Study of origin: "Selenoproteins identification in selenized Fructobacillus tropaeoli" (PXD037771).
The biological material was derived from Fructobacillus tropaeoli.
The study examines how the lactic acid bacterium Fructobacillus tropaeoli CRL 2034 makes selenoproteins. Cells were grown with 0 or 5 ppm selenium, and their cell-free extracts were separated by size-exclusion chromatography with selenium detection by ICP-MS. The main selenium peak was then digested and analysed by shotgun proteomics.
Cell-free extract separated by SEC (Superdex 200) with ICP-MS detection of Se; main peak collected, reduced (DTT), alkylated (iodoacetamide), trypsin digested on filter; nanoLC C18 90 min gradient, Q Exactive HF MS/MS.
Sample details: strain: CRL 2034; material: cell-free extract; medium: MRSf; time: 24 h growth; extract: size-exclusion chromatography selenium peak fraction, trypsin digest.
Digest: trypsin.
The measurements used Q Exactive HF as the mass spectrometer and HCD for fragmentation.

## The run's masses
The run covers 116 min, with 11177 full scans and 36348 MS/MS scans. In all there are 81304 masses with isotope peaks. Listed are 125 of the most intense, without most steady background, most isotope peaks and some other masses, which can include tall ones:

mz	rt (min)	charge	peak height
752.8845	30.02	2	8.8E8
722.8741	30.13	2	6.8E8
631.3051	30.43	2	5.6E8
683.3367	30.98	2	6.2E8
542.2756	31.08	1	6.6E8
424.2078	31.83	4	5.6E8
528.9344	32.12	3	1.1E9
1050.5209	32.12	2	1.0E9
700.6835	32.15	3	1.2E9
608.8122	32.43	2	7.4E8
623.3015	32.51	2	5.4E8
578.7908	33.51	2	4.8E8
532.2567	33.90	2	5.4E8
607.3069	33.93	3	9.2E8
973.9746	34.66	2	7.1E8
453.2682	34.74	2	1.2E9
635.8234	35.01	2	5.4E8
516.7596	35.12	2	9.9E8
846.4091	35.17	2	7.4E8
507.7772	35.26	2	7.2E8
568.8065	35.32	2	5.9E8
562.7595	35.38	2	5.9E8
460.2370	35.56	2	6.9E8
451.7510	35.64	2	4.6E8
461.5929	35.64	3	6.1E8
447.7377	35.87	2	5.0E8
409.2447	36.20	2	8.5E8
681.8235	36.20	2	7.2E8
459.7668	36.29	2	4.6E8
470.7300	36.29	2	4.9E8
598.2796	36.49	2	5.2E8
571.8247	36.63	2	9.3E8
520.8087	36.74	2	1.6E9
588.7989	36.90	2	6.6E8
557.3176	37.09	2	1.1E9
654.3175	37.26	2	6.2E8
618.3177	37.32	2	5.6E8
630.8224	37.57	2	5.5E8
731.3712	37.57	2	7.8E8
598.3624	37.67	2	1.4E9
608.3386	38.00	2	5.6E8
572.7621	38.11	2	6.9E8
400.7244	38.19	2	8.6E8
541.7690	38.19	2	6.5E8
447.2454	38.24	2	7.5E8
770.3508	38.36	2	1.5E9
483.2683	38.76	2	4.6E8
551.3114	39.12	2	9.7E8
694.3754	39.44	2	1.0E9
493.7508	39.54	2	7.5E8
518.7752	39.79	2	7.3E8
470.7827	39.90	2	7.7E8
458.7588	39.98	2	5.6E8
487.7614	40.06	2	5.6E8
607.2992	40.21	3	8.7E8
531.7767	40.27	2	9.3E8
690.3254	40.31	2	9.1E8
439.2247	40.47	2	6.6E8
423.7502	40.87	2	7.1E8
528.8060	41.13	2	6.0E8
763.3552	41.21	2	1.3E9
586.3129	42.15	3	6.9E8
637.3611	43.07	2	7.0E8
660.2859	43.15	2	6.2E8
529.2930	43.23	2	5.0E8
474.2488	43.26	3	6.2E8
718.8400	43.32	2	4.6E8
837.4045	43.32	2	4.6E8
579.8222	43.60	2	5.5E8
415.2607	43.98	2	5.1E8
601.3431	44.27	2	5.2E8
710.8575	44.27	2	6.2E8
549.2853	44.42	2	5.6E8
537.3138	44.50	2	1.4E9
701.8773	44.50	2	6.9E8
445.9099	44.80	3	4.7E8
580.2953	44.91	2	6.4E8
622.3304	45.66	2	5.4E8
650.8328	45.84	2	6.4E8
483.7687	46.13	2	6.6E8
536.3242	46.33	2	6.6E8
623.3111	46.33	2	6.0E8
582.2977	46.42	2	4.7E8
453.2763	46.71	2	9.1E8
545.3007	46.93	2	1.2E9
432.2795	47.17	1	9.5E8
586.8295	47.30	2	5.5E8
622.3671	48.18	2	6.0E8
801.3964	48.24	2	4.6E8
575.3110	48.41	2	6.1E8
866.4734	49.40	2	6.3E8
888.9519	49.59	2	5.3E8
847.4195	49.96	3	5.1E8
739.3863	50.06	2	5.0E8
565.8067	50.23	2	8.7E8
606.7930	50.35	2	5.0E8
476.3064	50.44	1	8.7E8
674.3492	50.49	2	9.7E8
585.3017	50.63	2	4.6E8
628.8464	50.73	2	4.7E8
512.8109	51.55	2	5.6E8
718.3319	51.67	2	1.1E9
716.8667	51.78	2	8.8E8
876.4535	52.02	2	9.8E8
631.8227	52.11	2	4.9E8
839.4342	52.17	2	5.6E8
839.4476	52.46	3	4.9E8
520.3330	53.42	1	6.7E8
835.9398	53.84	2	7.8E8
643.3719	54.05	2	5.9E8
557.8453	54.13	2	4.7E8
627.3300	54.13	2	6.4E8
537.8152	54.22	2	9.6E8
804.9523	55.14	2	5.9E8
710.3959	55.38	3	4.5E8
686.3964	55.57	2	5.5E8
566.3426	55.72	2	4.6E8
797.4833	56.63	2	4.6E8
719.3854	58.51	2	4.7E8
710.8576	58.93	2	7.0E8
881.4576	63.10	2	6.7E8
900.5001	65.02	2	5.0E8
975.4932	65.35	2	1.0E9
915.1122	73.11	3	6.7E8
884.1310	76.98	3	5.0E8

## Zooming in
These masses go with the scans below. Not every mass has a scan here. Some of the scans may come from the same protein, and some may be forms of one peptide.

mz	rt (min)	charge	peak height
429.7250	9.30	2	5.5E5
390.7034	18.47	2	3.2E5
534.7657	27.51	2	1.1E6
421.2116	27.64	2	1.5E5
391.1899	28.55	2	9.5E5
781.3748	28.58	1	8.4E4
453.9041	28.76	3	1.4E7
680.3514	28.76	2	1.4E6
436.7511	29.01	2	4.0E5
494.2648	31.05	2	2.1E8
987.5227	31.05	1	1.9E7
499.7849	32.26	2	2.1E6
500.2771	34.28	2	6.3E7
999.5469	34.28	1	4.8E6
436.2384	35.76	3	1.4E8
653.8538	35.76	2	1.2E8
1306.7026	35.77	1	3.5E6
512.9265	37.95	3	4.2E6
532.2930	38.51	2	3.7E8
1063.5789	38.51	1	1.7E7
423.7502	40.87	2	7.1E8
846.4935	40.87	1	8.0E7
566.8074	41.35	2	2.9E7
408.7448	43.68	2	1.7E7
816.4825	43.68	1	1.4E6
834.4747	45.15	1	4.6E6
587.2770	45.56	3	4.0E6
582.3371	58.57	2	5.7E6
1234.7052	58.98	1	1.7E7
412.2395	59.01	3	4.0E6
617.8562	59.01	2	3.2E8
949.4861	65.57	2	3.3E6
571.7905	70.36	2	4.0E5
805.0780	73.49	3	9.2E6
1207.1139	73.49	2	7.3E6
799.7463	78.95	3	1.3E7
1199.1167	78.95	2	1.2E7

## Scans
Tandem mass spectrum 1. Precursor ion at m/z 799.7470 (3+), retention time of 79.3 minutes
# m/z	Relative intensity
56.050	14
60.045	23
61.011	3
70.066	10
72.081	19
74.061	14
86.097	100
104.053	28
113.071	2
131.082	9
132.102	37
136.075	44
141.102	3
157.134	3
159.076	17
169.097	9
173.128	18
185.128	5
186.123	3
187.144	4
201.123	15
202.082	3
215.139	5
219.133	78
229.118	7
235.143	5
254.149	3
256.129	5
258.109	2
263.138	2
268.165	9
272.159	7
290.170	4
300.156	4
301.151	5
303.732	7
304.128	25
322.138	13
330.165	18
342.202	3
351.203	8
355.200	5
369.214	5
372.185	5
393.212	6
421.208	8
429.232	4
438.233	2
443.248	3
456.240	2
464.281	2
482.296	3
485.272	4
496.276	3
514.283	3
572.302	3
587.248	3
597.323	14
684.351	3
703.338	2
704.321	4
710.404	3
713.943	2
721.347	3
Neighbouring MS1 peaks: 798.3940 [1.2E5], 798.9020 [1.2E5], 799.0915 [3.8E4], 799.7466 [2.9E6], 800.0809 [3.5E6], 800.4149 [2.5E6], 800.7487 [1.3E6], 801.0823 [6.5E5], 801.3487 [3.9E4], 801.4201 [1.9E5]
Best hit: GTYVSNVALSSTMSPAVTLDLASL
Confidence: high
Other contenders: none in contention
Source protein: Large ribosomal subunit protein uL1 (rplA, A0A3F3H4S8)
Peak identities: y1 = 132.102, y2 = 219.133, y3 = 290.170, b2 = 159.076, b3 = 322.138, b4 = 421.208, b7 = 721.347, y2-H2O = 201.123, y3-H2O = 272.159, b3-H2O = 304.128, b7-H2O = 703.338, b7-NH3 = 704.321, a2 = 131.082, a4 = 393.212, internal PA-CO = 141.102, internal AL-CO = 157.134, internal PA = 169.097, internal AL = 185.128, internal TL-CO = 187.144, internal SN = 202.082, internal TL = 215.139, internal LD = 229.118, internal YV-CO = 235.143, internal SPA = 256.129, internal YV = 263.138, internal PAV = 268.165, internal DLA = 300.156, internal VSN = 301.151, internal TLD = 330.165, internal LDL = 342.202, internal SPAV = 355.200, internal PAVT = 369.214, internal SNVA = 372.185, internal VTLD = 429.232, internal TLDL = 443.248, internal PAVTL = 482.296, internal PAVTLD = 597.323, S immonium = 60.045, P immonium = 70.066, V immonium = 72.081, T immonium = 74.061, L/I immonium = 86.097, M immonium = 104.053, Y immonium = 136.075

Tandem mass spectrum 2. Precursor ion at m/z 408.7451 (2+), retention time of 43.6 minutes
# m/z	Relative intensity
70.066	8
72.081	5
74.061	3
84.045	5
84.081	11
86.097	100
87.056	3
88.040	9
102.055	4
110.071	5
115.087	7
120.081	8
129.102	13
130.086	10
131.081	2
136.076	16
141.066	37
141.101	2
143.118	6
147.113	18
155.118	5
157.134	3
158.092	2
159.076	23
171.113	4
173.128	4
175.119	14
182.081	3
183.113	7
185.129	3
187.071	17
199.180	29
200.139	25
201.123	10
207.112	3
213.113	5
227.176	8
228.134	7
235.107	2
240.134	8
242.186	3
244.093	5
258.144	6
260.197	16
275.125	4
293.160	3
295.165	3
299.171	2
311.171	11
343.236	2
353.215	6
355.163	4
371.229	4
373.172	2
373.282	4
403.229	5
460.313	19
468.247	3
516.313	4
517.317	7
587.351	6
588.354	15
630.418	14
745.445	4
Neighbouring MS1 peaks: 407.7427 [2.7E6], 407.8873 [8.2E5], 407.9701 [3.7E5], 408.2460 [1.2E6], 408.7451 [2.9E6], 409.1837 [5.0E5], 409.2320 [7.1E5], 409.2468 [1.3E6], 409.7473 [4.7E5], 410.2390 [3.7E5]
Best hit: ADGISLLK
Confidence: very high
Other contenders: none in contention
Source protein: Large ribosomal subunit protein uL1 (rplA, A0A3F3H4S8)
Peak identities: y1 = 147.113, y2 = 260.197, y3 = 373.282, y4 = 460.313, y6 = 630.418, y7 = 745.445, b2 = 187.071, b3 = 244.093, y1-H2O = 129.102, y1-NH3 = 130.086, y2-H2O = 242.186, a2 = 159.076, internal GIS-H2O = 240.134, internal GIS = 258.144, internal GISL = 371.229, internal DGIS = 373.172, K-NH3 immonium = 84.081, L/I immonium = 86.097, D immonium = 88.040

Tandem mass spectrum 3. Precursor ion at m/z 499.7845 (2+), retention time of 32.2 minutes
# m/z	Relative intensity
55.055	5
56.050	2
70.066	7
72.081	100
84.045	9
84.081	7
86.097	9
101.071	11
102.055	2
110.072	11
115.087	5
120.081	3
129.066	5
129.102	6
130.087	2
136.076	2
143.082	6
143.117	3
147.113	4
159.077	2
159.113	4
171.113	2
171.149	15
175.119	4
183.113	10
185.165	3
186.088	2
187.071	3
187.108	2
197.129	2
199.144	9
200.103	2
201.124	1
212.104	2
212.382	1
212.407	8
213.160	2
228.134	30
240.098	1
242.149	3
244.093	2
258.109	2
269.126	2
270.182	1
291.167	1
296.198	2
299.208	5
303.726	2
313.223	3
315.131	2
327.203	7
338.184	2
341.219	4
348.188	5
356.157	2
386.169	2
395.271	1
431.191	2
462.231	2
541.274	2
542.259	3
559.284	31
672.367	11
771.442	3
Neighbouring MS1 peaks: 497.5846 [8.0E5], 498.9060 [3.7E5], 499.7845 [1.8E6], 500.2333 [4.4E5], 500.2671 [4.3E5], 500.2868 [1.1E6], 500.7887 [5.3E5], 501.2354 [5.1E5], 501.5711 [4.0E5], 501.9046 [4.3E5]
Best hit: GAVVLPNGSGK
Confidence: very high
Other contenders: none in contention
Source protein: Large ribosomal subunit protein uL1 (rplA, A0A3F3H4S8)
Peak identities: y1 = 147.113, y3 = 291.167, y4 = 348.188, y5 = 462.231, y6 = 559.284, y7 = 672.367, y8 = 771.442, b2 = 129.066, b3 = 228.134, b4 = 327.203, y1-H2O = 129.102, y1-NH3 = 130.087, y2-NH3 = 187.108, y6-H2O = 541.274, y6-NH3 = 542.259, a2 = 101.071, a4 = 299.208, internal AV-CO = 143.117, internal AV = 171.113, internal VV-CO = 171.149, internal VL-CO = 185.165, internal VV = 199.144, internal PN = 212.104, internal VL = 213.160, internal PNG = 269.126, internal AVV = 270.182, internal PNGS = 356.157, P immonium = 70.066, V immonium = 72.081, K-NH3 immonium = 84.081, L/I immonium = 86.097

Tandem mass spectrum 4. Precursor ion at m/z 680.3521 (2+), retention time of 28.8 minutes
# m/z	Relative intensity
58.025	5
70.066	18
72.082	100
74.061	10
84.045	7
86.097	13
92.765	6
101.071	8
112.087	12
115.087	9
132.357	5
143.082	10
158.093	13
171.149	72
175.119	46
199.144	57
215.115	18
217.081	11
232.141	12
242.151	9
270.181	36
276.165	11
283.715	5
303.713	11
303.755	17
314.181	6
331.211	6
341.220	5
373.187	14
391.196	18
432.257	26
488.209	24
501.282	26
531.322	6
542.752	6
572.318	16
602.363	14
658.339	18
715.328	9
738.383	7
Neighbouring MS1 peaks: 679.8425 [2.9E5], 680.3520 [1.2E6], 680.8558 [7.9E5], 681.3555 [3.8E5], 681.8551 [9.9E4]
Best hit: TDRDGNVAVTVGR
Confidence: very high
Other contenders: none in contention
Source protein: Large ribosomal subunit protein uL1 (rplA, A0A3F3H4S8)
Peak identities: y1 = 175.119, y2 = 232.141, y3 = 331.211, y4 = 432.257, y5 = 531.322, y6 = 602.363, y11²⁺ = 572.318, b2 = 217.081, b3 = 373.187, b4 = 488.209, y1-NH3 = 158.093, y2-NH3 = 215.115, y3-NH3 = 314.181, a1 = 74.061, internal VAV = 270.181, V immonium = 72.082, R-NH3 immonium = 112.087

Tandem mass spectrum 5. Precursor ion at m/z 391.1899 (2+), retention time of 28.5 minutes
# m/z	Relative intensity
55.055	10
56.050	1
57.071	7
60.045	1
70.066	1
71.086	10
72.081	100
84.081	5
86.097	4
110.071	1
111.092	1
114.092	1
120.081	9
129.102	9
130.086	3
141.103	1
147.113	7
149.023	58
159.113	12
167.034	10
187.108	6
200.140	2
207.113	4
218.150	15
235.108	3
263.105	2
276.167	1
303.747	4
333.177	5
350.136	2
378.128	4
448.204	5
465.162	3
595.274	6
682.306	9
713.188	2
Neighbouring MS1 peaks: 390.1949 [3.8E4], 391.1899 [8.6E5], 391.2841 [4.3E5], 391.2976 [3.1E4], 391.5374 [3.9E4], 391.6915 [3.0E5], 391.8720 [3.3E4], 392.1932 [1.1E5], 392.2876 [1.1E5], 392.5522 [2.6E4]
Best hit: VSFDDAK
Confidence: very high
Other contenders: none in contention
Source protein: Large ribosomal subunit protein uL1 (rplA, A0A3F3H4S8)
Peak identities: y1 = 147.113, y2 = 218.150, y3 = 333.177, y4 = 448.204, y5 = 595.274, y6 = 682.306, b2 = 187.108, y1-H2O = 129.102, y1-NH3 = 130.086, y2-H2O = 200.140, a2 = 159.113, internal SF-CO = 207.113, internal SF = 235.108, internal FD = 263.105, internal SFD = 350.136, internal FDD = 378.128, internal SFDD = 465.162, S immonium = 60.045, V immonium = 72.081, K-NH3 immonium = 84.081, F immonium = 120.081

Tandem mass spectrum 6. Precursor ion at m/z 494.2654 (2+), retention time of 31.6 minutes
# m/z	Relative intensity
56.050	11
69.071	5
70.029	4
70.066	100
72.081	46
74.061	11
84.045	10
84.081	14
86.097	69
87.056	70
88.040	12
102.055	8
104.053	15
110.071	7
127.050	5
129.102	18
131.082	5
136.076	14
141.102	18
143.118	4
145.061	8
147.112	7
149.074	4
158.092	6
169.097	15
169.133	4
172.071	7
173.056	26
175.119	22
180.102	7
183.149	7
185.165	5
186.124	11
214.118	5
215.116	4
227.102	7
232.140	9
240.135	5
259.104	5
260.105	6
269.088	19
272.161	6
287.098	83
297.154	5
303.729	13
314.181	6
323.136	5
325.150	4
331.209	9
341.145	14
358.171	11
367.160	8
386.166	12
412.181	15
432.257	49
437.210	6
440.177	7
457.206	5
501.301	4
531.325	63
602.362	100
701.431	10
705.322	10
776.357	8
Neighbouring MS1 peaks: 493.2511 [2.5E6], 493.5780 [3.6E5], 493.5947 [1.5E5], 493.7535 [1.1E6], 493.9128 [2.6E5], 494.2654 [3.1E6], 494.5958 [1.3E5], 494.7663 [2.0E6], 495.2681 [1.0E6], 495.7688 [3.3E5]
Against scan 4, the neutral mass is about 372.17 Da lighter. Recurring here: that scan's y1, y2, y3, y4, y5 and y6.
Best hit: DGNVAVTVGR
Confidence: very high
Other contenders: none in contention
Source protein: Large ribosomal subunit protein uL1 (rplA, A0A3F3H4S8)
Peak identities: y1 = 175.119, y2 = 232.140, y3 = 331.209, y4 = 432.257, y5 = 531.325, y6 = 602.362, y7 = 701.431, b2 = 173.056, b3 = 287.098, b4 = 386.166, b5 = 457.206, y1-NH3 = 158.092, y2-NH3 = 215.116, y3-NH3 = 314.181, b3-H2O = 269.088, b5-NH3 = 440.177, a1 = 88.040, a2 = 145.061, a3 = 259.104, a4 = 358.171, internal GN = 172.071, internal NV-CO = 186.124, internal NV = 214.118, internal AVT = 272.161, V immonium = 72.081, T immonium = 74.061, N immonium = 87.056

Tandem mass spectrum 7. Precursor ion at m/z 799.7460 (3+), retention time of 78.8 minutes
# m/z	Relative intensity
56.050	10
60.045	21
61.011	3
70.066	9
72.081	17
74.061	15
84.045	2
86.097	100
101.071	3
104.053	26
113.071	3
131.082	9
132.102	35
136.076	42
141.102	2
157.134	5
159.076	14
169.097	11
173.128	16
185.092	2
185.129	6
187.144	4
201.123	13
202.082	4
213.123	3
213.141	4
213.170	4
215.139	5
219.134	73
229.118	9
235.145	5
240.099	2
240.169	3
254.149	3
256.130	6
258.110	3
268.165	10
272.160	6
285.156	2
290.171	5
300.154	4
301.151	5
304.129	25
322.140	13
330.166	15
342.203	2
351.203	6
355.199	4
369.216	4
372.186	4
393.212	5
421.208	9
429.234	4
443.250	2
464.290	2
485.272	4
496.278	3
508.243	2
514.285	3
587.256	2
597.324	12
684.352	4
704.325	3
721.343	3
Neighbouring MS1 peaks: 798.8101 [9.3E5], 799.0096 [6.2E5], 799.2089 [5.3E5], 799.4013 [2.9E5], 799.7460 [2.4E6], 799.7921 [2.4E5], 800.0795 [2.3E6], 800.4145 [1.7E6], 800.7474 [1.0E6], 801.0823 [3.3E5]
Same precursor as scan 1 and at about the same time. Recurring here: scan 1's b2, b3, b4, y1, y2 and y3.
Best hit: GTYVSNVALSSTMSPAVTLDLASL
Confidence: high
Other contenders: none in contention
Source protein: Large ribosomal subunit protein uL1 (rplA, A0A3F3H4S8)
Peak identities: y1 = 132.102, y2 = 219.134, y3 = 290.171, b2 = 159.076, b3 = 322.140, b4 = 421.208, b5 = 508.243, y2-H2O = 201.123, y3-H2O = 272.160, b3-H2O = 304.129, b7-NH3 = 704.325, a2 = 131.082, a4 = 393.212, internal PA-CO = 141.102, internal AL-CO = 157.134, internal PA = 169.097, internal SP = 185.092, internal AL = 185.129, internal TL-CO = 187.144, internal SN = 202.082, internal TL = 215.139, internal LD = 229.118, internal SPA = 256.130, internal PAV = 268.165, internal NVA = 285.156, internal DLA = 300.154, internal VSN = 301.151, internal TLD = 330.166, internal LDL = 342.203, internal SPAV = 355.199, internal PAVT = 369.216, internal SNVA = 372.186, internal VTLD = 429.234, internal TLDL = 443.250, internal PAVTLD = 597.324, S immonium = 60.045, P immonium = 70.066, V immonium = 72.081, T immonium = 74.061, L/I immonium = 86.097, M immonium = 104.053, Y immonium = 136.076

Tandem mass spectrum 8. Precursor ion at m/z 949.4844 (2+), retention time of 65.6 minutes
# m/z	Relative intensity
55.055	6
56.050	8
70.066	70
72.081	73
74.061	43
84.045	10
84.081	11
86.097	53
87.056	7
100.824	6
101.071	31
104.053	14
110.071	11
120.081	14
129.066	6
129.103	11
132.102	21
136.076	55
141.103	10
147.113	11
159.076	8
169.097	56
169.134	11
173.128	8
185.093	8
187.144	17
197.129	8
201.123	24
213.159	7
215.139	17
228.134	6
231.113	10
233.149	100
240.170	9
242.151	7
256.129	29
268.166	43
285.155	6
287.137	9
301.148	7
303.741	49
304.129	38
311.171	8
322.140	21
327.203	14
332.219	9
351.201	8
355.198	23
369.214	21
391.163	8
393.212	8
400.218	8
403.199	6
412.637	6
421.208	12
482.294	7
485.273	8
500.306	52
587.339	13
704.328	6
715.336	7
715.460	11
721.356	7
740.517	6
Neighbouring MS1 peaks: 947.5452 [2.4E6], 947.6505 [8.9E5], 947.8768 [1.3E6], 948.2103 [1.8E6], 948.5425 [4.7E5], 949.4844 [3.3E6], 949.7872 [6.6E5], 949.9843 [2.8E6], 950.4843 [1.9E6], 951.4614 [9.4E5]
Compared with scan 7, this peptide measures about 499.26 Da lighter. The peaks in common include that scan's b2, b3, b4 and y1.
Best hit: GTYVSNVALSSTMSPAVTL
Confidence: very high
Other contenders: none in contention
Source protein: Large ribosomal subunit protein uL1 (rplA, A0A3F3H4S8)
Peak identities: y1 = 132.102, y2 = 233.149, y3 = 332.219, y5 = 500.306, y6 = 587.339, b2 = 159.076, b3 = 322.140, b4 = 421.208, b7 = 721.356, y2-H2O = 215.139, y5-H2O = 482.294, b3-H2O = 304.129, b4-H2O = 403.199, b7-NH3 = 704.328, a4 = 393.212, internal PA-CO = 141.103, internal PA = 169.097, internal LS-CO = 173.128, internal SP = 185.093, internal LS = 201.123, internal SPA = 256.129, internal PAV = 268.166, internal NVA = 285.155, internal VSN = 301.148, internal SPAV = 355.198, internal PAVT = 369.214, internal VSNV = 400.218, P immonium = 70.066, V immonium = 72.081, T immonium = 74.061, L/I immonium = 86.097, N immonium = 87.056, M immonium = 104.053, Y immonium = 136.076

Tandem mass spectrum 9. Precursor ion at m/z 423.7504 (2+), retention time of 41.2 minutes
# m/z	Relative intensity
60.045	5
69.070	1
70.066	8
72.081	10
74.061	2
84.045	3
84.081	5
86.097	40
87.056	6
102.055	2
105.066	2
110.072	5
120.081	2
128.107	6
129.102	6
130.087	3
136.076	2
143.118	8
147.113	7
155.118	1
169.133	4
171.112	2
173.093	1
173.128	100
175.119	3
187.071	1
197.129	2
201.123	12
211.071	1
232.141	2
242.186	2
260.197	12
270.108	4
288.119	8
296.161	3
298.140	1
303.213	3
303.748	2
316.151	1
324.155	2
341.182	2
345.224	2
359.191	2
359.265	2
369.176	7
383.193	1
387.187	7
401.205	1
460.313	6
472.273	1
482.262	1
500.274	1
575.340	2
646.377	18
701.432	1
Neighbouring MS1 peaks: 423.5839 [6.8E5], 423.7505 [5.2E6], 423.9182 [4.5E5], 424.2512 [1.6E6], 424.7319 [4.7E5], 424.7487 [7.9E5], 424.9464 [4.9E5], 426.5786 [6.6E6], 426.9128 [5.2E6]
Best hit: SIADTVLK
Confidence: very high
Other contenders: none in contention
Source protein: Large ribosomal subunit protein uL1 (rplA, A0A3F3H4S8)
Peak identities: y1 = 147.113, y2 = 260.197, y3 = 359.265, y4 = 460.313, y5 = 575.340, y6 = 646.377, b2 = 201.123, b4 = 387.187, y1-H2O = 129.102, y1-NH3 = 130.087, y2-H2O = 242.186, b4-H2O = 369.176, a1 = 60.045, a2 = 173.128, a4 = 359.191, internal AD = 187.071, internal ADT-H2O = 270.108, internal ADT = 288.119, internal DTV-H2O = 298.140, internal DTV = 316.151, internal IADT = 401.205, V immonium = 72.081, T immonium = 74.061, K-NH3 immonium = 84.081, L/I immonium = 86.097

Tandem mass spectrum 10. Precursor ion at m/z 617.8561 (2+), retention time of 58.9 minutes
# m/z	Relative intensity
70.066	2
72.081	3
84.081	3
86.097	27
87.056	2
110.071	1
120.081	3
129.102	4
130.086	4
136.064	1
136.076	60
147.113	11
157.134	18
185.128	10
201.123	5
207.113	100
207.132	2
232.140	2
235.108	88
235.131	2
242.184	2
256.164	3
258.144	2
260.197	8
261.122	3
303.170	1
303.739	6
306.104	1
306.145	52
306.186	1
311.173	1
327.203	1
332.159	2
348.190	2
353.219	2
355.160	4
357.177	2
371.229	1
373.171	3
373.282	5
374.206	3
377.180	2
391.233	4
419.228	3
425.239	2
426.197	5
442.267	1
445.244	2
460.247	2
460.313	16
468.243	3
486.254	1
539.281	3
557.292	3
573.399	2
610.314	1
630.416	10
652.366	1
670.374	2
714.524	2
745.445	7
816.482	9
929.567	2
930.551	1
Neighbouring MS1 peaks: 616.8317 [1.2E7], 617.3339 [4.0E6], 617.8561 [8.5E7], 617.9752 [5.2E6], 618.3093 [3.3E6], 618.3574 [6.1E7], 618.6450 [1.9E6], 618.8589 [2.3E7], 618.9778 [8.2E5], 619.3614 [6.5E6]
Relative to scan 2, this peptide measures about 418.22 Da heavier. Recurring here: that scan's y1, y2, y3, y4, y6 and y7.
Best hit: AYALADGISLLK
Confidence: very high
Other contenders: none in contention
Source protein: Large ribosomal subunit protein uL1 (rplA, A0A3F3H4S8)
Peak identities: y1 = 147.113, y2 = 260.197, y3 = 373.282, y4 = 460.313, y5 = 573.399, y6 = 630.416, y7 = 745.445, y8 = 816.482, y9 = 929.567, b2 = 235.108, b3 = 306.145, b4 = 419.228, y1-H2O = 129.102, y1-NH3 = 130.086, y2-H2O = 242.184, a2 = 207.113, a4 = 391.233, internal AL-CO = 157.134, internal AL = 185.128, internal IS = 201.123, internal ALA = 256.164, internal GIS = 258.144, internal YAL = 348.190, internal LADG = 357.177, internal GISL = 371.229, internal DGIS = 373.171, K-NH3 immonium = 84.081, L/I immonium = 86.097, Y immonium = 136.076

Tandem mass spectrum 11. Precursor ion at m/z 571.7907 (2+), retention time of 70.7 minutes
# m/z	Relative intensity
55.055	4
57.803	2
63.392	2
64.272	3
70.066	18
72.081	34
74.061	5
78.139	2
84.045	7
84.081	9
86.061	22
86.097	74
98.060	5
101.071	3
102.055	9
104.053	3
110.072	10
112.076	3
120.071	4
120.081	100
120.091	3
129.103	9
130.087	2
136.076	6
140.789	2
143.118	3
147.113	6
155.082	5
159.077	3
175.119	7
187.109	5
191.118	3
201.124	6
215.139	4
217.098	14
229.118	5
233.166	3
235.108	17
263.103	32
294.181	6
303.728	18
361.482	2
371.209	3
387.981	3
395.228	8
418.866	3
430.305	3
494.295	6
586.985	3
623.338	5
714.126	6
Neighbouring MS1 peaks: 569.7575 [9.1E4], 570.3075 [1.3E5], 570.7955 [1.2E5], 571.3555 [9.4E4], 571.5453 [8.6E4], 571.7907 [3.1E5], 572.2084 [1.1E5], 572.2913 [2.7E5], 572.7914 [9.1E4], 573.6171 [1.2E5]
Best hit: FDASVEVTFK
Confidence: very high
Other contenders: none in contention
Source protein: Large ribosomal subunit protein uL1 (rplA, A0A3F3H4S8)
Peak identities: y1 = 147.113, y2 = 294.181, y3 = 395.228, y4 = 494.295, y5 = 623.338, b2 = 263.103, y1-H2O = 129.103, y1-NH3 = 130.087, a2 = 235.108, internal AS = 159.077, internal SV = 187.109, internal VT = 201.124, internal VE = 229.118, V immonium = 72.081, T immonium = 74.061, E-H2O immonium = 84.045, K-NH3 immonium = 84.081, E immonium = 102.055, F immonium = 120.081

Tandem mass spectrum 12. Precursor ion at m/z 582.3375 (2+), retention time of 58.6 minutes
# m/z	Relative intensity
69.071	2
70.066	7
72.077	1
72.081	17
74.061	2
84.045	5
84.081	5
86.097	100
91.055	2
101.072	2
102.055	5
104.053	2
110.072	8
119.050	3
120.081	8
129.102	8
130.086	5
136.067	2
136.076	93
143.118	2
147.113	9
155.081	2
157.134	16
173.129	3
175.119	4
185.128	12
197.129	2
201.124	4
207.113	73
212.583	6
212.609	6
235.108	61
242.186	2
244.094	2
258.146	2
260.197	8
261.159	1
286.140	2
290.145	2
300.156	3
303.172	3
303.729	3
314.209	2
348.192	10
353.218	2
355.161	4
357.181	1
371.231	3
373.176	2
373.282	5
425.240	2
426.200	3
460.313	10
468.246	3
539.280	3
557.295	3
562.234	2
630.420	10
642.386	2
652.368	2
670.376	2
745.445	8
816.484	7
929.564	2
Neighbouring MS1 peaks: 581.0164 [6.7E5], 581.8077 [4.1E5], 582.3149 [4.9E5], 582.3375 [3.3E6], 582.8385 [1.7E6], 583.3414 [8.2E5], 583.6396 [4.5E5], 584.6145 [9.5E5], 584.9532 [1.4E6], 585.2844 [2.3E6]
Relative to scan 10, the neutral mass is about 71.04 Da lighter. Recurring here: scan 10's y1, y2, y3, y4, y6, y7, y8 and y9. Moved by the same mass: scan 10's b3 to 235.108 (b2 here), b4 to 348.192 (b3 here).
Best hit: YALADGISLLK
Confidence: very high
Other contenders: none in contention
Source protein: Large ribosomal subunit protein uL1 (rplA, A0A3F3H4S8)
Peak identities: y1 = 147.113, y2 = 260.197, y3 = 373.282, y4 = 460.313, y6 = 630.420, y7 = 745.445, y8 = 816.484, y9 = 929.564, b2 = 235.108, b3 = 348.192, y1-H2O = 129.102, y1-NH3 = 130.086, y2-H2O = 242.186, a2 = 207.113, internal AL-CO = 157.134, internal IS-CO = 173.129, internal AL = 185.128, internal IS = 201.124, internal ADG = 244.094, internal GIS = 258.146, internal DGI = 286.140, internal LAD = 300.156, internal ISL = 314.209, internal GISL = 371.231, K-NH3 immonium = 84.081, L/I immonium = 86.097, Y immonium = 136.076

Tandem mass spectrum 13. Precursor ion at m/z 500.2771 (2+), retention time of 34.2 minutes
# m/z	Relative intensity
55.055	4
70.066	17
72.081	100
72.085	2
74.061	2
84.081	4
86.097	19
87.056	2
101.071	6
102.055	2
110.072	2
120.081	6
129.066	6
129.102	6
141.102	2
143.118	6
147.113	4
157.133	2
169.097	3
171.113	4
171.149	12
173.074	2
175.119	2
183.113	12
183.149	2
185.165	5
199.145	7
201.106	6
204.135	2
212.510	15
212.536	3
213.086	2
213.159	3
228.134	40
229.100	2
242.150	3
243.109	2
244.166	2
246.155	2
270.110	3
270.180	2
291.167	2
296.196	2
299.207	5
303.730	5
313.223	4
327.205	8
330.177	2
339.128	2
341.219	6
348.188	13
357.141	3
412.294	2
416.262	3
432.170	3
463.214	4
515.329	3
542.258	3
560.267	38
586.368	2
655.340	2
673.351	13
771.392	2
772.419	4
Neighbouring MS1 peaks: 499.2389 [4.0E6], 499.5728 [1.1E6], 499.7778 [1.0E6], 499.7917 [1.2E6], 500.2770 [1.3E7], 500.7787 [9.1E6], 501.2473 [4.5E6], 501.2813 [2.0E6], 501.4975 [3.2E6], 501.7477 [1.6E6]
Against scan 3, this peptide measures about 0.99 Da heavier. Shared peaks include scan 3's b2, b3, b4, y1, y3 and y4. Shifted by that mass: that scan's y5 to 463.214, y6 to 560.267, y7 to 673.351, y8 to 772.419.
Best hit: GAVVLPN[+0.9840]GSGK
Confidence: very high
Other contenders: none in contention
Source protein: Large ribosomal subunit protein uL1 (rplA, A0A3F3H4S8)
Peak identities: y1 = 147.113, y2 = 204.135, y3 = 291.167, y4 = 348.188, y5 = 463.214, y6 = 560.267, y7 = 673.351, y8 = 772.419, b2 = 129.066, b3 = 228.134, b4 = 327.205, y1-H2O = 129.102, y4-H2O = 330.177, y6-H2O = 542.258, y7-H2O = 655.340, a2 = 101.071, a4 = 299.207, internal AV-CO = 143.118, internal AV = 171.113, internal VV-CO = 171.149, internal VL-CO = 185.165, internal VV = 199.145, internal PN[+0.9840] = 213.086, internal VL = 213.159, internal PN[+0.9840]G = 270.110, internal AVV = 270.180, internal PN[+0.9840]GS = 357.141, P immonium = 70.066, V immonium = 72.081, K-NH3 immonium = 84.081, L/I immonium = 86.097

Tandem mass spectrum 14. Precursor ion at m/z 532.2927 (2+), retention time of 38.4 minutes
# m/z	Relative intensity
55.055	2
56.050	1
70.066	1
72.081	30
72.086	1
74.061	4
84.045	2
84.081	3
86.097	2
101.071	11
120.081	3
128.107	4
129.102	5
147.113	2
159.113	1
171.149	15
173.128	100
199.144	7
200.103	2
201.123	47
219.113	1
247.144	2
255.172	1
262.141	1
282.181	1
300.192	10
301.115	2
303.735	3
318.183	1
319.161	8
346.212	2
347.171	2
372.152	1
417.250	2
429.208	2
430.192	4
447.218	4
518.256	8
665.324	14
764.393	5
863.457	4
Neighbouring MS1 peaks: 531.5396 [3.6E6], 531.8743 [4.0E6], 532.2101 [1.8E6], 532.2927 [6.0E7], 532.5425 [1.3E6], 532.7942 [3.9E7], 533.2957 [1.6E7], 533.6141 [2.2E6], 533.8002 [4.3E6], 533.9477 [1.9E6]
Best hit: TVVVFAQGDK
Confidence: very high
Other contenders: none in contention
Source protein: Large ribosomal subunit protein uL1 (rplA, A0A3F3H4S8)
Peak identities: y1 = 147.113, y2 = 262.141, y3 = 319.161, y4 = 447.218, y5 = 518.256, y6 = 665.324, y7 = 764.393, y8 = 863.457, b2 = 201.123, b3 = 300.192, y1-H2O = 129.102, y4-H2O = 429.208, y4-NH3 = 430.192, b3-H2O = 282.181, a1 = 74.061, a2 = 173.128, internal VV-CO = 171.149, internal VV = 199.144, internal AQ = 200.103, internal FA = 219.113, internal VF = 247.144, internal QGD = 301.115, internal VFA = 318.183, internal VVF = 346.212, internal FAQ = 347.171, internal AQGD = 372.152, internal VVFA = 417.250, V immonium = 72.081, Q-NH3 immonium = 84.045, K-NH3 immonium = 84.081, Q immonium = 101.071, F immonium = 120.081

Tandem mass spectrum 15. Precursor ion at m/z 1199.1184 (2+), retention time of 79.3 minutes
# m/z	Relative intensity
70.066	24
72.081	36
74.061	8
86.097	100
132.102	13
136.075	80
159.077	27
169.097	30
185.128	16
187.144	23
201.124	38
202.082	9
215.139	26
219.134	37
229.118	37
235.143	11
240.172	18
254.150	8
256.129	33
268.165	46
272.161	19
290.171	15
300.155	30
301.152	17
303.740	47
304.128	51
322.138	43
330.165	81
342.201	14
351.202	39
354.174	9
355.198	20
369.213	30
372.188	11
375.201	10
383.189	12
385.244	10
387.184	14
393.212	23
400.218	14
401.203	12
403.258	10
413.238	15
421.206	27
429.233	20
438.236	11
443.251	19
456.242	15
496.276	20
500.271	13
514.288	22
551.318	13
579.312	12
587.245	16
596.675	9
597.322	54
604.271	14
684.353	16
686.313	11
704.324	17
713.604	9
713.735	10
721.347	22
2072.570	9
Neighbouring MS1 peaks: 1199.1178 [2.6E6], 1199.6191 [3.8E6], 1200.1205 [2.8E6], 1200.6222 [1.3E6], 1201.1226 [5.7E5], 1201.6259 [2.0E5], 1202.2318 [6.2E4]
Same neutral mass as scan 1, in a different charge state and at about the same time. Shared peaks include that scan's b2, b3, b4, b7, y1, y2 and y3.
Best hit: GTYVSNVALSSTMSPAVTLDLASL
Confidence: high
Other contenders: none in contention
Source protein: Large ribosomal subunit protein uL1 (rplA, A0A3F3H4S8)
Peak identities: y1 = 132.102, y2 = 219.134, y3 = 290.171, y4 = 403.258, b2 = 159.077, b3 = 322.138, b4 = 421.206, b7 = 721.347, y2-H2O = 201.124, y3-H2O = 272.161, y4-H2O = 385.244, y5-H2O = 500.271, b3-H2O = 304.128, b6-H2O = 604.271, b7-NH3 = 704.324, a4 = 393.212, internal SPA = 256.129, internal PAV = 268.165, internal DLA = 300.155, internal VSN = 301.152, internal TLD = 330.165, internal LDL = 342.201, internal SPAV = 355.198, internal PAVT = 369.213, internal SNVA = 372.188, internal DLAS = 387.184, internal VSNV = 400.218, internal LDLA = 413.238, internal VTLD = 429.233, internal TLDL = 443.251, internal PAVTLD = 597.322, P immonium = 70.066, V immonium = 72.081, T immonium = 74.061, L/I immonium = 86.097, Y immonium = 136.075

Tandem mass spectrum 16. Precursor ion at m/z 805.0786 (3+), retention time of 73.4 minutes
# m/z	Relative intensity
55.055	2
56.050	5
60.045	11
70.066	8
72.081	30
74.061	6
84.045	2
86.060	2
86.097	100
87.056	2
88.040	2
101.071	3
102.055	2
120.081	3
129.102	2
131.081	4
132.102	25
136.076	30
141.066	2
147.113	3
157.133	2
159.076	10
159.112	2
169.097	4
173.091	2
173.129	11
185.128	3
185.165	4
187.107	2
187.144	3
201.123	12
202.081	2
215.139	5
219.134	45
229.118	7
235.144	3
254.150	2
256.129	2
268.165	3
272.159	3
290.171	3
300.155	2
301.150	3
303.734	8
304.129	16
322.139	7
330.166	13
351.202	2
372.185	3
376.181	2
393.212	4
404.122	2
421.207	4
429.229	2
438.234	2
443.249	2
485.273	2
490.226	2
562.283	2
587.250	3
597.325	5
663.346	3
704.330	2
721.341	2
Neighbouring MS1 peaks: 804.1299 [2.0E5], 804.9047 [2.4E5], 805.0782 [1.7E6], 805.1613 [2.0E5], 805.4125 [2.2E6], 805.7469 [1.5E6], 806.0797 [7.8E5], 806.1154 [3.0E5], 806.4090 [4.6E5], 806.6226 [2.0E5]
Compared with scan 15, this peptide measures about 15.99 Da heavier. Recurring here: that scan's b2, b3, b4, y1, y2 and y3.
Best hit: GTYVSNVALSSTM[+15.9949]SPAVTLDLASL
Confidence: high
Other contenders: none in contention
Source protein: Large ribosomal subunit protein uL1 (rplA, A0A3F3H4S8)
Peak identities: y1 = 132.102, y2 = 219.134, y3 = 290.171, b2 = 159.076, b3 = 322.139, b4 = 421.207, y2-H2O = 201.123, y3-H2O = 272.159, b2-H2O = 141.066, b3-H2O = 304.129, b5-H2O = 490.226, b7-NH3 = 704.330, a2 = 131.081, a4 = 393.212, internal AL-CO = 157.133, internal VS-CO = 159.112, internal PA = 169.097, internal AL = 185.128, internal VS = 187.107, internal TL-CO = 187.144, internal SN = 202.081, internal TL = 215.139, internal LD = 229.118, internal SPA = 256.129, internal PAV = 268.165, internal DLA = 300.155, internal VSN = 301.150, internal TLD = 330.166, internal SNVA = 372.185, internal TLDL = 443.249, internal PAVTLD = 597.325, S immonium = 60.045, P immonium = 70.066, V immonium = 72.081, T immonium = 74.061, L/I immonium = 86.097, N immonium = 87.056, D immonium = 88.040, Y immonium = 136.076

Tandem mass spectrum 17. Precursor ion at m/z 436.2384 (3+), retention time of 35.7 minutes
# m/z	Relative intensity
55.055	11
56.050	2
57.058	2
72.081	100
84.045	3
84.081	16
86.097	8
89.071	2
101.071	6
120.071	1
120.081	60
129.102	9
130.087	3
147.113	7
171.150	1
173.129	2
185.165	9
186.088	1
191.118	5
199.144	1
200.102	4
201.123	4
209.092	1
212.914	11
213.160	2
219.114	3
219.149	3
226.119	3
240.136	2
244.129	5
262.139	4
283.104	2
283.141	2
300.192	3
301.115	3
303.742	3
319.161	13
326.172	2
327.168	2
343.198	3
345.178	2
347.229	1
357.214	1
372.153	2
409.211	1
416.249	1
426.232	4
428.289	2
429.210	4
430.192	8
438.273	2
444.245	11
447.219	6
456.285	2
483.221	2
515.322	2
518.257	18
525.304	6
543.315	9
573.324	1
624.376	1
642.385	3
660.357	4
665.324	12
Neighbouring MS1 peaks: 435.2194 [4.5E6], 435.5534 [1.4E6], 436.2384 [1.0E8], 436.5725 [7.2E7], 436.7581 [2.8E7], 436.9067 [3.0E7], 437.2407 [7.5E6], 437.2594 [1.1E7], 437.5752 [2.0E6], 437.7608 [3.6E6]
Against scan 14, the neutral mass is about 243.12 Da heavier. Shared peaks include that scan's y1, y2, y3, y4, y5 and y6. Shifted by that mass: scan 14's b2 to 444.245 (b4 here), b3 to 543.315 (b5 here).
Best hit: DKTVVVFAQGDK
Confidence: very high
Other contenders: none in contention
Source protein: Large ribosomal subunit protein uL1 (rplA, A0A3F3H4S8)
Peak identities: y1 = 147.113, y2 = 262.139, y3 = 319.161, y4 = 447.219, y5 = 518.257, y6 = 665.324, b2 = 244.129, b3 = 345.178, b4 = 444.245, b5 = 543.315, b6 = 642.385, y1-H2O = 129.102, y1-NH3 = 130.087, y4-H2O = 429.210, y4-NH3 = 430.192, b2-H2O = 226.119, b3-H2O = 327.168, b4-H2O = 426.232, b5-H2O = 525.304, b6-H2O = 624.376, a4 = 416.249, a5 = 515.322, internal VV-CO = 171.150, internal TV-CO = 173.129, internal QG = 186.088, internal FA-CO = 191.118, internal VV = 199.144, internal AQ = 200.102, internal TV = 201.123, internal FA = 219.114, internal QGD = 301.115, internal AQGD = 372.153, internal KTVV = 428.289, V immonium = 72.081, Q-NH3 immonium = 84.045, K-NH3 immonium = 84.081, Q immonium = 101.071, F immonium = 120.081
Likely co-fragmented peptide: VISPESLK (2+, m/z 436.76): b2 = 213.160, b3 = 300.192, y3 = 347.229, y5 = 573.324, y6 = 660.357

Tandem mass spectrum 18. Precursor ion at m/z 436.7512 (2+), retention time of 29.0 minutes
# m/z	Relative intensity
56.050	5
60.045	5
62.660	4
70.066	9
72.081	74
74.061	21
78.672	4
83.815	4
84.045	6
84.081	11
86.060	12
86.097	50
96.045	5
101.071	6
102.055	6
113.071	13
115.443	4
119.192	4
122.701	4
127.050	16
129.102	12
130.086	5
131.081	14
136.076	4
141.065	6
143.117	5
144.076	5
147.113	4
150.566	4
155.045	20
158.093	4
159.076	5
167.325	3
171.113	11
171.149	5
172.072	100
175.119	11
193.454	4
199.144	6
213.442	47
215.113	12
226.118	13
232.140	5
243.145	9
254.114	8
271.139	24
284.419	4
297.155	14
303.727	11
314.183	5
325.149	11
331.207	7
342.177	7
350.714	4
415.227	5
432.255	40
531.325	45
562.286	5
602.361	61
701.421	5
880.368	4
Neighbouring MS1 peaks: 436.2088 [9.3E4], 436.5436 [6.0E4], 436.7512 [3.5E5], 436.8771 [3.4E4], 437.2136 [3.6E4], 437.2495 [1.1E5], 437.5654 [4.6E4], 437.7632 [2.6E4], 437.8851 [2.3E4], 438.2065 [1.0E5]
Compared with scan 6, the neutral mass is about 115.03 Da lighter. Shared peaks include that scan's y1, y2, y3, y4, y5 and y6. Moved by the same mass: that scan's b3 to 172.072 (b2 here), b4 to 271.139 (b3 here), b5 to 342.177 (b4 here).
Best hit: GNVAVTVGR
Confidence: very high
Other contenders: none in contention
Source protein: Large ribosomal subunit protein uL1 (rplA, A0A3F3H4S8)
Peak identities: y1 = 175.119, y2 = 232.140, y3 = 331.207, y4 = 432.255, y5 = 531.325, y6 = 602.361, b2 = 172.072, b3 = 271.139, b4 = 342.177, y1-NH3 = 158.093, y2-NH3 = 215.113, y3-NH3 = 314.183, y4-NH3 = 415.227, b2-NH3 = 155.045, b3-NH3 = 254.114, b4-NH3 = 325.149, a2 = 144.076, a3 = 243.145, internal VA-CO = 143.117, internal VA = 171.113, V immonium = 72.081, T immonium = 74.061

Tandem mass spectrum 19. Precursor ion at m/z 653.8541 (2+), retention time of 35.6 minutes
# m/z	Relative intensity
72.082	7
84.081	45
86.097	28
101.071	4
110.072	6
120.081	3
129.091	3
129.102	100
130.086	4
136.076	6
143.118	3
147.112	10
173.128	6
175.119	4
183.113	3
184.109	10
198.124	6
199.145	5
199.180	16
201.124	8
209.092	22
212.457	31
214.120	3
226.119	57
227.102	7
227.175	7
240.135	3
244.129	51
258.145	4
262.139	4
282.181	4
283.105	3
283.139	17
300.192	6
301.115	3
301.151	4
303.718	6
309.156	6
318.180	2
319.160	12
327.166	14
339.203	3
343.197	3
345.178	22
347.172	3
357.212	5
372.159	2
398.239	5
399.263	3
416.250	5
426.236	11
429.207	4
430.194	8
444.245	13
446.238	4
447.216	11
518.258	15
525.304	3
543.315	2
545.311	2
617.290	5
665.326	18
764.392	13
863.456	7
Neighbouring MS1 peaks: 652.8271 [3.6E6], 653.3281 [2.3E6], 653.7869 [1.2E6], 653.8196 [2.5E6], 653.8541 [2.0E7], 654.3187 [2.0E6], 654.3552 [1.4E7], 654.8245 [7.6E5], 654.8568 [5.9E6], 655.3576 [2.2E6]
Same neutral mass as scan 17, at another charge and at about the same time. Recurring here: scan 17's b4, b5, y1, y2, y3, y4, y5 and y6.
Best hit: DKTVVVFAQGDK
Confidence: very high
Other contenders: none in contention
Source protein: Large ribosomal subunit protein uL1 (rplA, A0A3F3H4S8)
Peak identities: y1 = 147.112, y2 = 262.139, y3 = 319.160, y4 = 447.216, y5 = 518.258, y6 = 665.326, y7 = 764.392, y8 = 863.456, b2 = 244.129, b3 = 345.178, b4 = 444.245, b5 = 543.315, y1-H2O = 129.102, y1-NH3 = 130.086, y3-H2O = 301.151, y4-H2O = 429.207, y4-NH3 = 430.194, b2-H2O = 226.119, b2-NH3 = 227.102, b3-H2O = 327.166, b4-H2O = 426.236, b5-H2O = 525.304, a4 = 416.250, internal TV-CO = 173.128, internal TV-H2O = 183.113, internal VV = 199.145, internal TV = 201.124, internal TVV-H2O = 282.181, internal TVV = 300.192, internal QGD = 301.115, internal VFA = 318.180, internal FAQ = 347.172, internal VFAQ = 446.238, V immonium = 72.082, K-NH3 immonium = 84.081, Q immonium = 101.071, F immonium = 120.081

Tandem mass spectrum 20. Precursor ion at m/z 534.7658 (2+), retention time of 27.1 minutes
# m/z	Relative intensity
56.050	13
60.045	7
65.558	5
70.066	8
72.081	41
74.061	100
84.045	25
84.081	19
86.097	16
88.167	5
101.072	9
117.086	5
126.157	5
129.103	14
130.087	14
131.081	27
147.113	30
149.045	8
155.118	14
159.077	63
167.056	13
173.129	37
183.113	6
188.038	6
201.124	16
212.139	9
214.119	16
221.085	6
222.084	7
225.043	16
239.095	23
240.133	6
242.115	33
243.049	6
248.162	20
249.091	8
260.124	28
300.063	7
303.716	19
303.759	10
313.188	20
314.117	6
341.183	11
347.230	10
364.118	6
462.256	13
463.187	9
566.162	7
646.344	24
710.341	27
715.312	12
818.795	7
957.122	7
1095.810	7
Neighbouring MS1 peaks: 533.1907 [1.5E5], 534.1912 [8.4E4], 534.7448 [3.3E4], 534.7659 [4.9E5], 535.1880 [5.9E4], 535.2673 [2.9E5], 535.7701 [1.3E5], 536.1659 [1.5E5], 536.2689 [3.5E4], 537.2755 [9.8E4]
Best hit: TGTVTM[+15.9949]DVTK
Confidence: very high
Other contenders: none in contention
Source protein: Large ribosomal subunit protein uL1 (rplA, A0A3F3H4S8)
Peak identities: y1 = 147.113, y2 = 248.162, y3 = 347.230, y4 = 462.256, y6 = 710.341, b2 = 159.077, b3 = 260.124, y1-H2O = 129.103, y1-NH3 = 130.087, y6-CH4SO = 646.344, b3-H2O = 242.115, b4-H2O = 341.183, a1 = 74.061, a2 = 131.081, internal TV-CO = 173.129, internal TV-H2O = 183.113, internal TV = 201.124, internal TM[+15.9949] = 249.091, internal TM[+15.9949]D = 364.118, internal VTM[+15.9949]D = 463.187, V immonium = 72.081, K-NH3 immonium = 84.081

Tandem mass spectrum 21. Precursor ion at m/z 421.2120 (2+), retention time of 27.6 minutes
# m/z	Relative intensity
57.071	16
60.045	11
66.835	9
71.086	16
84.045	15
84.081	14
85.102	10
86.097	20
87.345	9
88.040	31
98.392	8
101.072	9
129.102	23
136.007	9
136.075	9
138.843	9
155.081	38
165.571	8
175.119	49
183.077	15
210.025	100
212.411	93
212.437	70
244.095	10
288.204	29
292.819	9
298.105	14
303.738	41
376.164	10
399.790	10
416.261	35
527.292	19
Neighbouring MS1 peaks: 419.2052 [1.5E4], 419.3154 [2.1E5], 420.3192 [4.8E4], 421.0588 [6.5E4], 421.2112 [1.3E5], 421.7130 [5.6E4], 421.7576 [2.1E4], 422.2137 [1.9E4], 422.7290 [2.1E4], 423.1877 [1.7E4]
Best hit: [-17.0265]-QADQQLR
Confidence: very high
Other contenders: none in contention
Source protein: Large ribosomal subunit protein uL1 (rplA, A0A3F3H4S8)
Peak identities: y1 = 175.119, y2 = 288.204, y3 = 416.261, b2 = 183.077, b3 = 298.105, y4-NH3 = 527.292, a1 = 84.045, a2 = 155.081, L/I immonium = 86.097, D immonium = 88.040, Q immonium = 101.072

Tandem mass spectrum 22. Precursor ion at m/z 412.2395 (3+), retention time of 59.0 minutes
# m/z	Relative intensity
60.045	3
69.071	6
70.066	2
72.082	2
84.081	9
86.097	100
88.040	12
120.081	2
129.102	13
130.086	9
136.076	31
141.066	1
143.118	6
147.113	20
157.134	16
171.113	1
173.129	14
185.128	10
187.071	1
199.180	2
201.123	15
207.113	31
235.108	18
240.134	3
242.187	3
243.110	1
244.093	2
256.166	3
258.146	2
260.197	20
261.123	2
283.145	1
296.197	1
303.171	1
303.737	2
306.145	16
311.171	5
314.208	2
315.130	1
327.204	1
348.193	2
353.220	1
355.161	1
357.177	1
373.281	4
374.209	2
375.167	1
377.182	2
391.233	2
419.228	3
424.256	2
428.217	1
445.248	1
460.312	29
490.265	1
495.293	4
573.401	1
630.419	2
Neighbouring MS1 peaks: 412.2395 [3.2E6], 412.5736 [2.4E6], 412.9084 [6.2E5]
Same neutral mass as scan 10, in a different charge state and at about the same time. Recurring here: scan 10's b3, b4, y1, y2, y3, y4, y5 and y6.
Best hit: AYALADGISLLK
Confidence: very high
Other contenders: none in contention
Source protein: Large ribosomal subunit protein uL1 (rplA, A0A3F3H4S8)
Peak identities: y1 = 147.113, y2 = 260.197, y3 = 373.281, y4 = 460.312, y5 = 573.401, y6 = 630.419, b2 = 235.108, b3 = 306.145, b4 = 419.228, b5 = 490.265, y1-H2O = 129.102, y1-NH3 = 130.086, y2-H2O = 242.187, a2 = 207.113, a4 = 391.233, internal GI-CO = 143.118, internal AL-CO = 157.134, internal GI = 171.113, internal IS-CO = 173.129, internal AL = 185.128, internal AD = 187.071, internal IS = 201.123, internal GIS-H2O = 240.134, internal ADG = 244.093, internal ALA = 256.166, internal GIS = 258.146, internal ISL-H2O = 296.197, internal ISL = 314.208, internal YAL = 348.193, internal LADG = 357.177, S immonium = 60.045, K-NH3 immonium = 84.081, L/I immonium = 86.097, D immonium = 88.040, Y immonium = 136.076

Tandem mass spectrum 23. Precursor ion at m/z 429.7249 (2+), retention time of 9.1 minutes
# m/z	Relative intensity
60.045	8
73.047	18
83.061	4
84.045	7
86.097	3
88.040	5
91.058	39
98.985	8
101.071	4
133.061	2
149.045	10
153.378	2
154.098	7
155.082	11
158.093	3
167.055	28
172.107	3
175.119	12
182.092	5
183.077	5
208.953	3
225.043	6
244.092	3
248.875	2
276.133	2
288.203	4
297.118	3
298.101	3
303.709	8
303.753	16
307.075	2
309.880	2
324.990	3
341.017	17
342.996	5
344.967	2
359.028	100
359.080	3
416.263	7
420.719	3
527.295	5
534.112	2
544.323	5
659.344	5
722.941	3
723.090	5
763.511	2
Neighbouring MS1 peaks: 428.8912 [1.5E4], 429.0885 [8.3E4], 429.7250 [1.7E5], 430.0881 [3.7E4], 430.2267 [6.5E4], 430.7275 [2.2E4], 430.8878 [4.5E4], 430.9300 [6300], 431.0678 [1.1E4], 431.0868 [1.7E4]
Compared with scan 21, this peptide measures about 17.03 Da heavier. The peaks in common include scan 21's y1, y2 and y3.
Best hit: QADQQLR
Confidence: very high
Other contenders: none in contention
Source protein: Large ribosomal subunit protein uL1 (rplA, A0A3F3H4S8)
Peak identities: y1 = 175.119, y2 = 288.203, y3 = 416.263, y4 = 544.323, y5 = 659.344, y1-NH3 = 158.093, y4-NH3 = 527.295, b2-H2O = 182.092, b2-NH3 = 183.077, b3-H2O = 297.118, b3-NH3 = 298.101, a1 = 101.071, a2 = 172.107, precursor-H2O²⁺ = 420.719, Q-NH3 immonium = 84.045, L/I immonium = 86.097, D immonium = 88.040

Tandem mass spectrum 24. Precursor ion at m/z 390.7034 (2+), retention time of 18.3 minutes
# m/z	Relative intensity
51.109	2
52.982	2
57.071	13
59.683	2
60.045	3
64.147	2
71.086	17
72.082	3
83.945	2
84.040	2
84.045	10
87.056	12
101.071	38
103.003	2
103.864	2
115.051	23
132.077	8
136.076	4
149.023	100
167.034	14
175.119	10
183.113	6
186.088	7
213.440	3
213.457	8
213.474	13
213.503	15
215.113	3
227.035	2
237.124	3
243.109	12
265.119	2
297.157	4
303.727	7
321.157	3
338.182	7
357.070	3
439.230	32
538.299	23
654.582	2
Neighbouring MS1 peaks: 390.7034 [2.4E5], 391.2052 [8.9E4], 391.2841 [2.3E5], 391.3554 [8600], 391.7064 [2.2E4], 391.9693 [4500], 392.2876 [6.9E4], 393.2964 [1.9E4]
Best hit: GGQVTYR
Confidence: very high
Other contenders: none in contention
Source protein: Large ribosomal subunit protein uL1 (rplA, A0A3F3H4S8)
Peak identities: y1 = 175.119, y2 = 338.182, y3 = 439.230, y4 = 538.299, b2 = 115.051, b3 = 243.109, y2-NH3 = 321.157, a2 = 87.056, a3 = 215.113, V immonium = 72.082, Q-NH3 immonium = 84.045, Q immonium = 101.071, Y immonium = 136.076

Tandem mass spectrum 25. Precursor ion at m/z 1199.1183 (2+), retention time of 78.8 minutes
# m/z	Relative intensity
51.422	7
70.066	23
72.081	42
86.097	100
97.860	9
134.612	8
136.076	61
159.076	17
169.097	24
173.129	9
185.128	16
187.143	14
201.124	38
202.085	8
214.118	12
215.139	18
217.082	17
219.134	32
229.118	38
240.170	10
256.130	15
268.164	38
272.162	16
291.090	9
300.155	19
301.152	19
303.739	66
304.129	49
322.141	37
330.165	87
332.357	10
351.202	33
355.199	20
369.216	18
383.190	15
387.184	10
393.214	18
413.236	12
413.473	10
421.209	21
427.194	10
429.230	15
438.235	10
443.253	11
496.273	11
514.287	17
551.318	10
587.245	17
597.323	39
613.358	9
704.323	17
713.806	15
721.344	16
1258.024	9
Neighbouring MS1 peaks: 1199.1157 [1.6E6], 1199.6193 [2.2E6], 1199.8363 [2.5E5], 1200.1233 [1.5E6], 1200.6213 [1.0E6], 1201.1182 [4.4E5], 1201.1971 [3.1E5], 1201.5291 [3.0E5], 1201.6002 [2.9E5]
Same precursor as scan 15 and at about the same time. The peaks in common include scan 15's b2, b3, b4 and y2.
Best hit: GTYVSNVALSSTMSPAVTLDLASL
Confidence: low
Other contenders: none in contention
Source protein: Large ribosomal subunit protein uL1 (rplA, A0A3F3H4S8), if the peptide is right
Peak identities: y2 = 219.134, b2 = 159.076, b3 = 322.141, b4 = 421.209, y2-H2O = 201.124, y3-H2O = 272.162, y6-H2O = 613.358, b3-H2O = 304.129, b7-NH3 = 704.323, a4 = 393.214, internal SPA = 256.130, internal PAV = 268.164, internal DLA = 300.155, internal VSN = 301.152, internal TLD = 330.165, internal SPAV = 355.199, internal PAVT = 369.216, internal TLDL = 443.253, internal PAVTLD = 597.323, P immonium = 70.066, V immonium = 72.081, L/I immonium = 86.097, Y immonium = 136.076

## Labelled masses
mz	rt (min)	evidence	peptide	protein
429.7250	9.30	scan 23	QADQQLR	rplA
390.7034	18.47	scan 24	GGQVTYR	rplA
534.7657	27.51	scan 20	TGTVTM[+15.9949]DVTK	rplA
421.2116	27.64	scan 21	[-17.0265]-QADQQLR	rplA
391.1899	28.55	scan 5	VSFDDAK	rplA
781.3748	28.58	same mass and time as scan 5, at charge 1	VSFDDAK	rplA
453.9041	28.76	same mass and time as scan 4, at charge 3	TDRDGNVAVTVGR	rplA
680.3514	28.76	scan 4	TDRDGNVAVTVGR	rplA
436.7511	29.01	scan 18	GNVAVTVGR	rplA
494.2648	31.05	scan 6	DGNVAVTVGR	rplA
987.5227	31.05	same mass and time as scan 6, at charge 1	DGNVAVTVGR	rplA
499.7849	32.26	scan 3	GAVVLPNGSGK	rplA
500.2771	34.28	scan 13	GAVVLPN[+0.9840]GSGK	rplA
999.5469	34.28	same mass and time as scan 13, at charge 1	GAVVLPN[+0.9840]GSGK	rplA
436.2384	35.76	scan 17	DKTVVVFAQGDK	rplA
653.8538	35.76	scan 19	DKTVVVFAQGDK	rplA
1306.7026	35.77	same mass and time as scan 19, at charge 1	DKTVVVFAQGDK	rplA
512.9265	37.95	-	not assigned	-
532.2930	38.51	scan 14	TVVVFAQGDK	rplA
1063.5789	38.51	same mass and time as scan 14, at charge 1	TVVVFAQGDK	rplA
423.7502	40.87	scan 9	SIADTVLK	rplA
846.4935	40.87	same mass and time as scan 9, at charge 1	SIADTVLK	rplA
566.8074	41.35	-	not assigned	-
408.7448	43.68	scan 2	ADGISLLK	rplA
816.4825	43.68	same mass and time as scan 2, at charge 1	ADGISLLK	rplA
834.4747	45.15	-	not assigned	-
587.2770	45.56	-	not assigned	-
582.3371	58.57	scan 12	YALADGISLLK	rplA
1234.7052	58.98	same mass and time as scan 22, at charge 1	AYALADGISLLK	rplA
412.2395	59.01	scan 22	AYALADGISLLK	rplA
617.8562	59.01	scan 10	AYALADGISLLK	rplA
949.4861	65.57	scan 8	GTYVSNVALSSTMSPAVTL	rplA
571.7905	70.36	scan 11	FDASVEVTFK	rplA
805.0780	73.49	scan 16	GTYVSNVALSSTM[+15.9949]SPAVTLDLASL	rplA
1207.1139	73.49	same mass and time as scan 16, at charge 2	GTYVSNVALSSTM[+15.9949]SPAVTLDLASL	rplA
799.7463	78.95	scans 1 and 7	GTYVSNVALSSTMSPAVTLDLASL	rplA
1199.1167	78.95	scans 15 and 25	GTYVSNVALSSTMSPAVTLDLASL	rplA

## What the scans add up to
- Scans 1, 2, 3, 4, 5, 6, 7, 8, 9, 10, 11, 12, 13, 14, 15, 16, 17, 18, 19, 20, 21, 22, 23 and 24: 17 peptides of Large ribosomal subunit protein uL1 (rplA, A0A3F3H4S8). These scans cover residues 21-32, 39-48, 55-84, 143-152, 159-185, 192-199 and 207-230 of its 230 residues. Scan 25 may belong here too.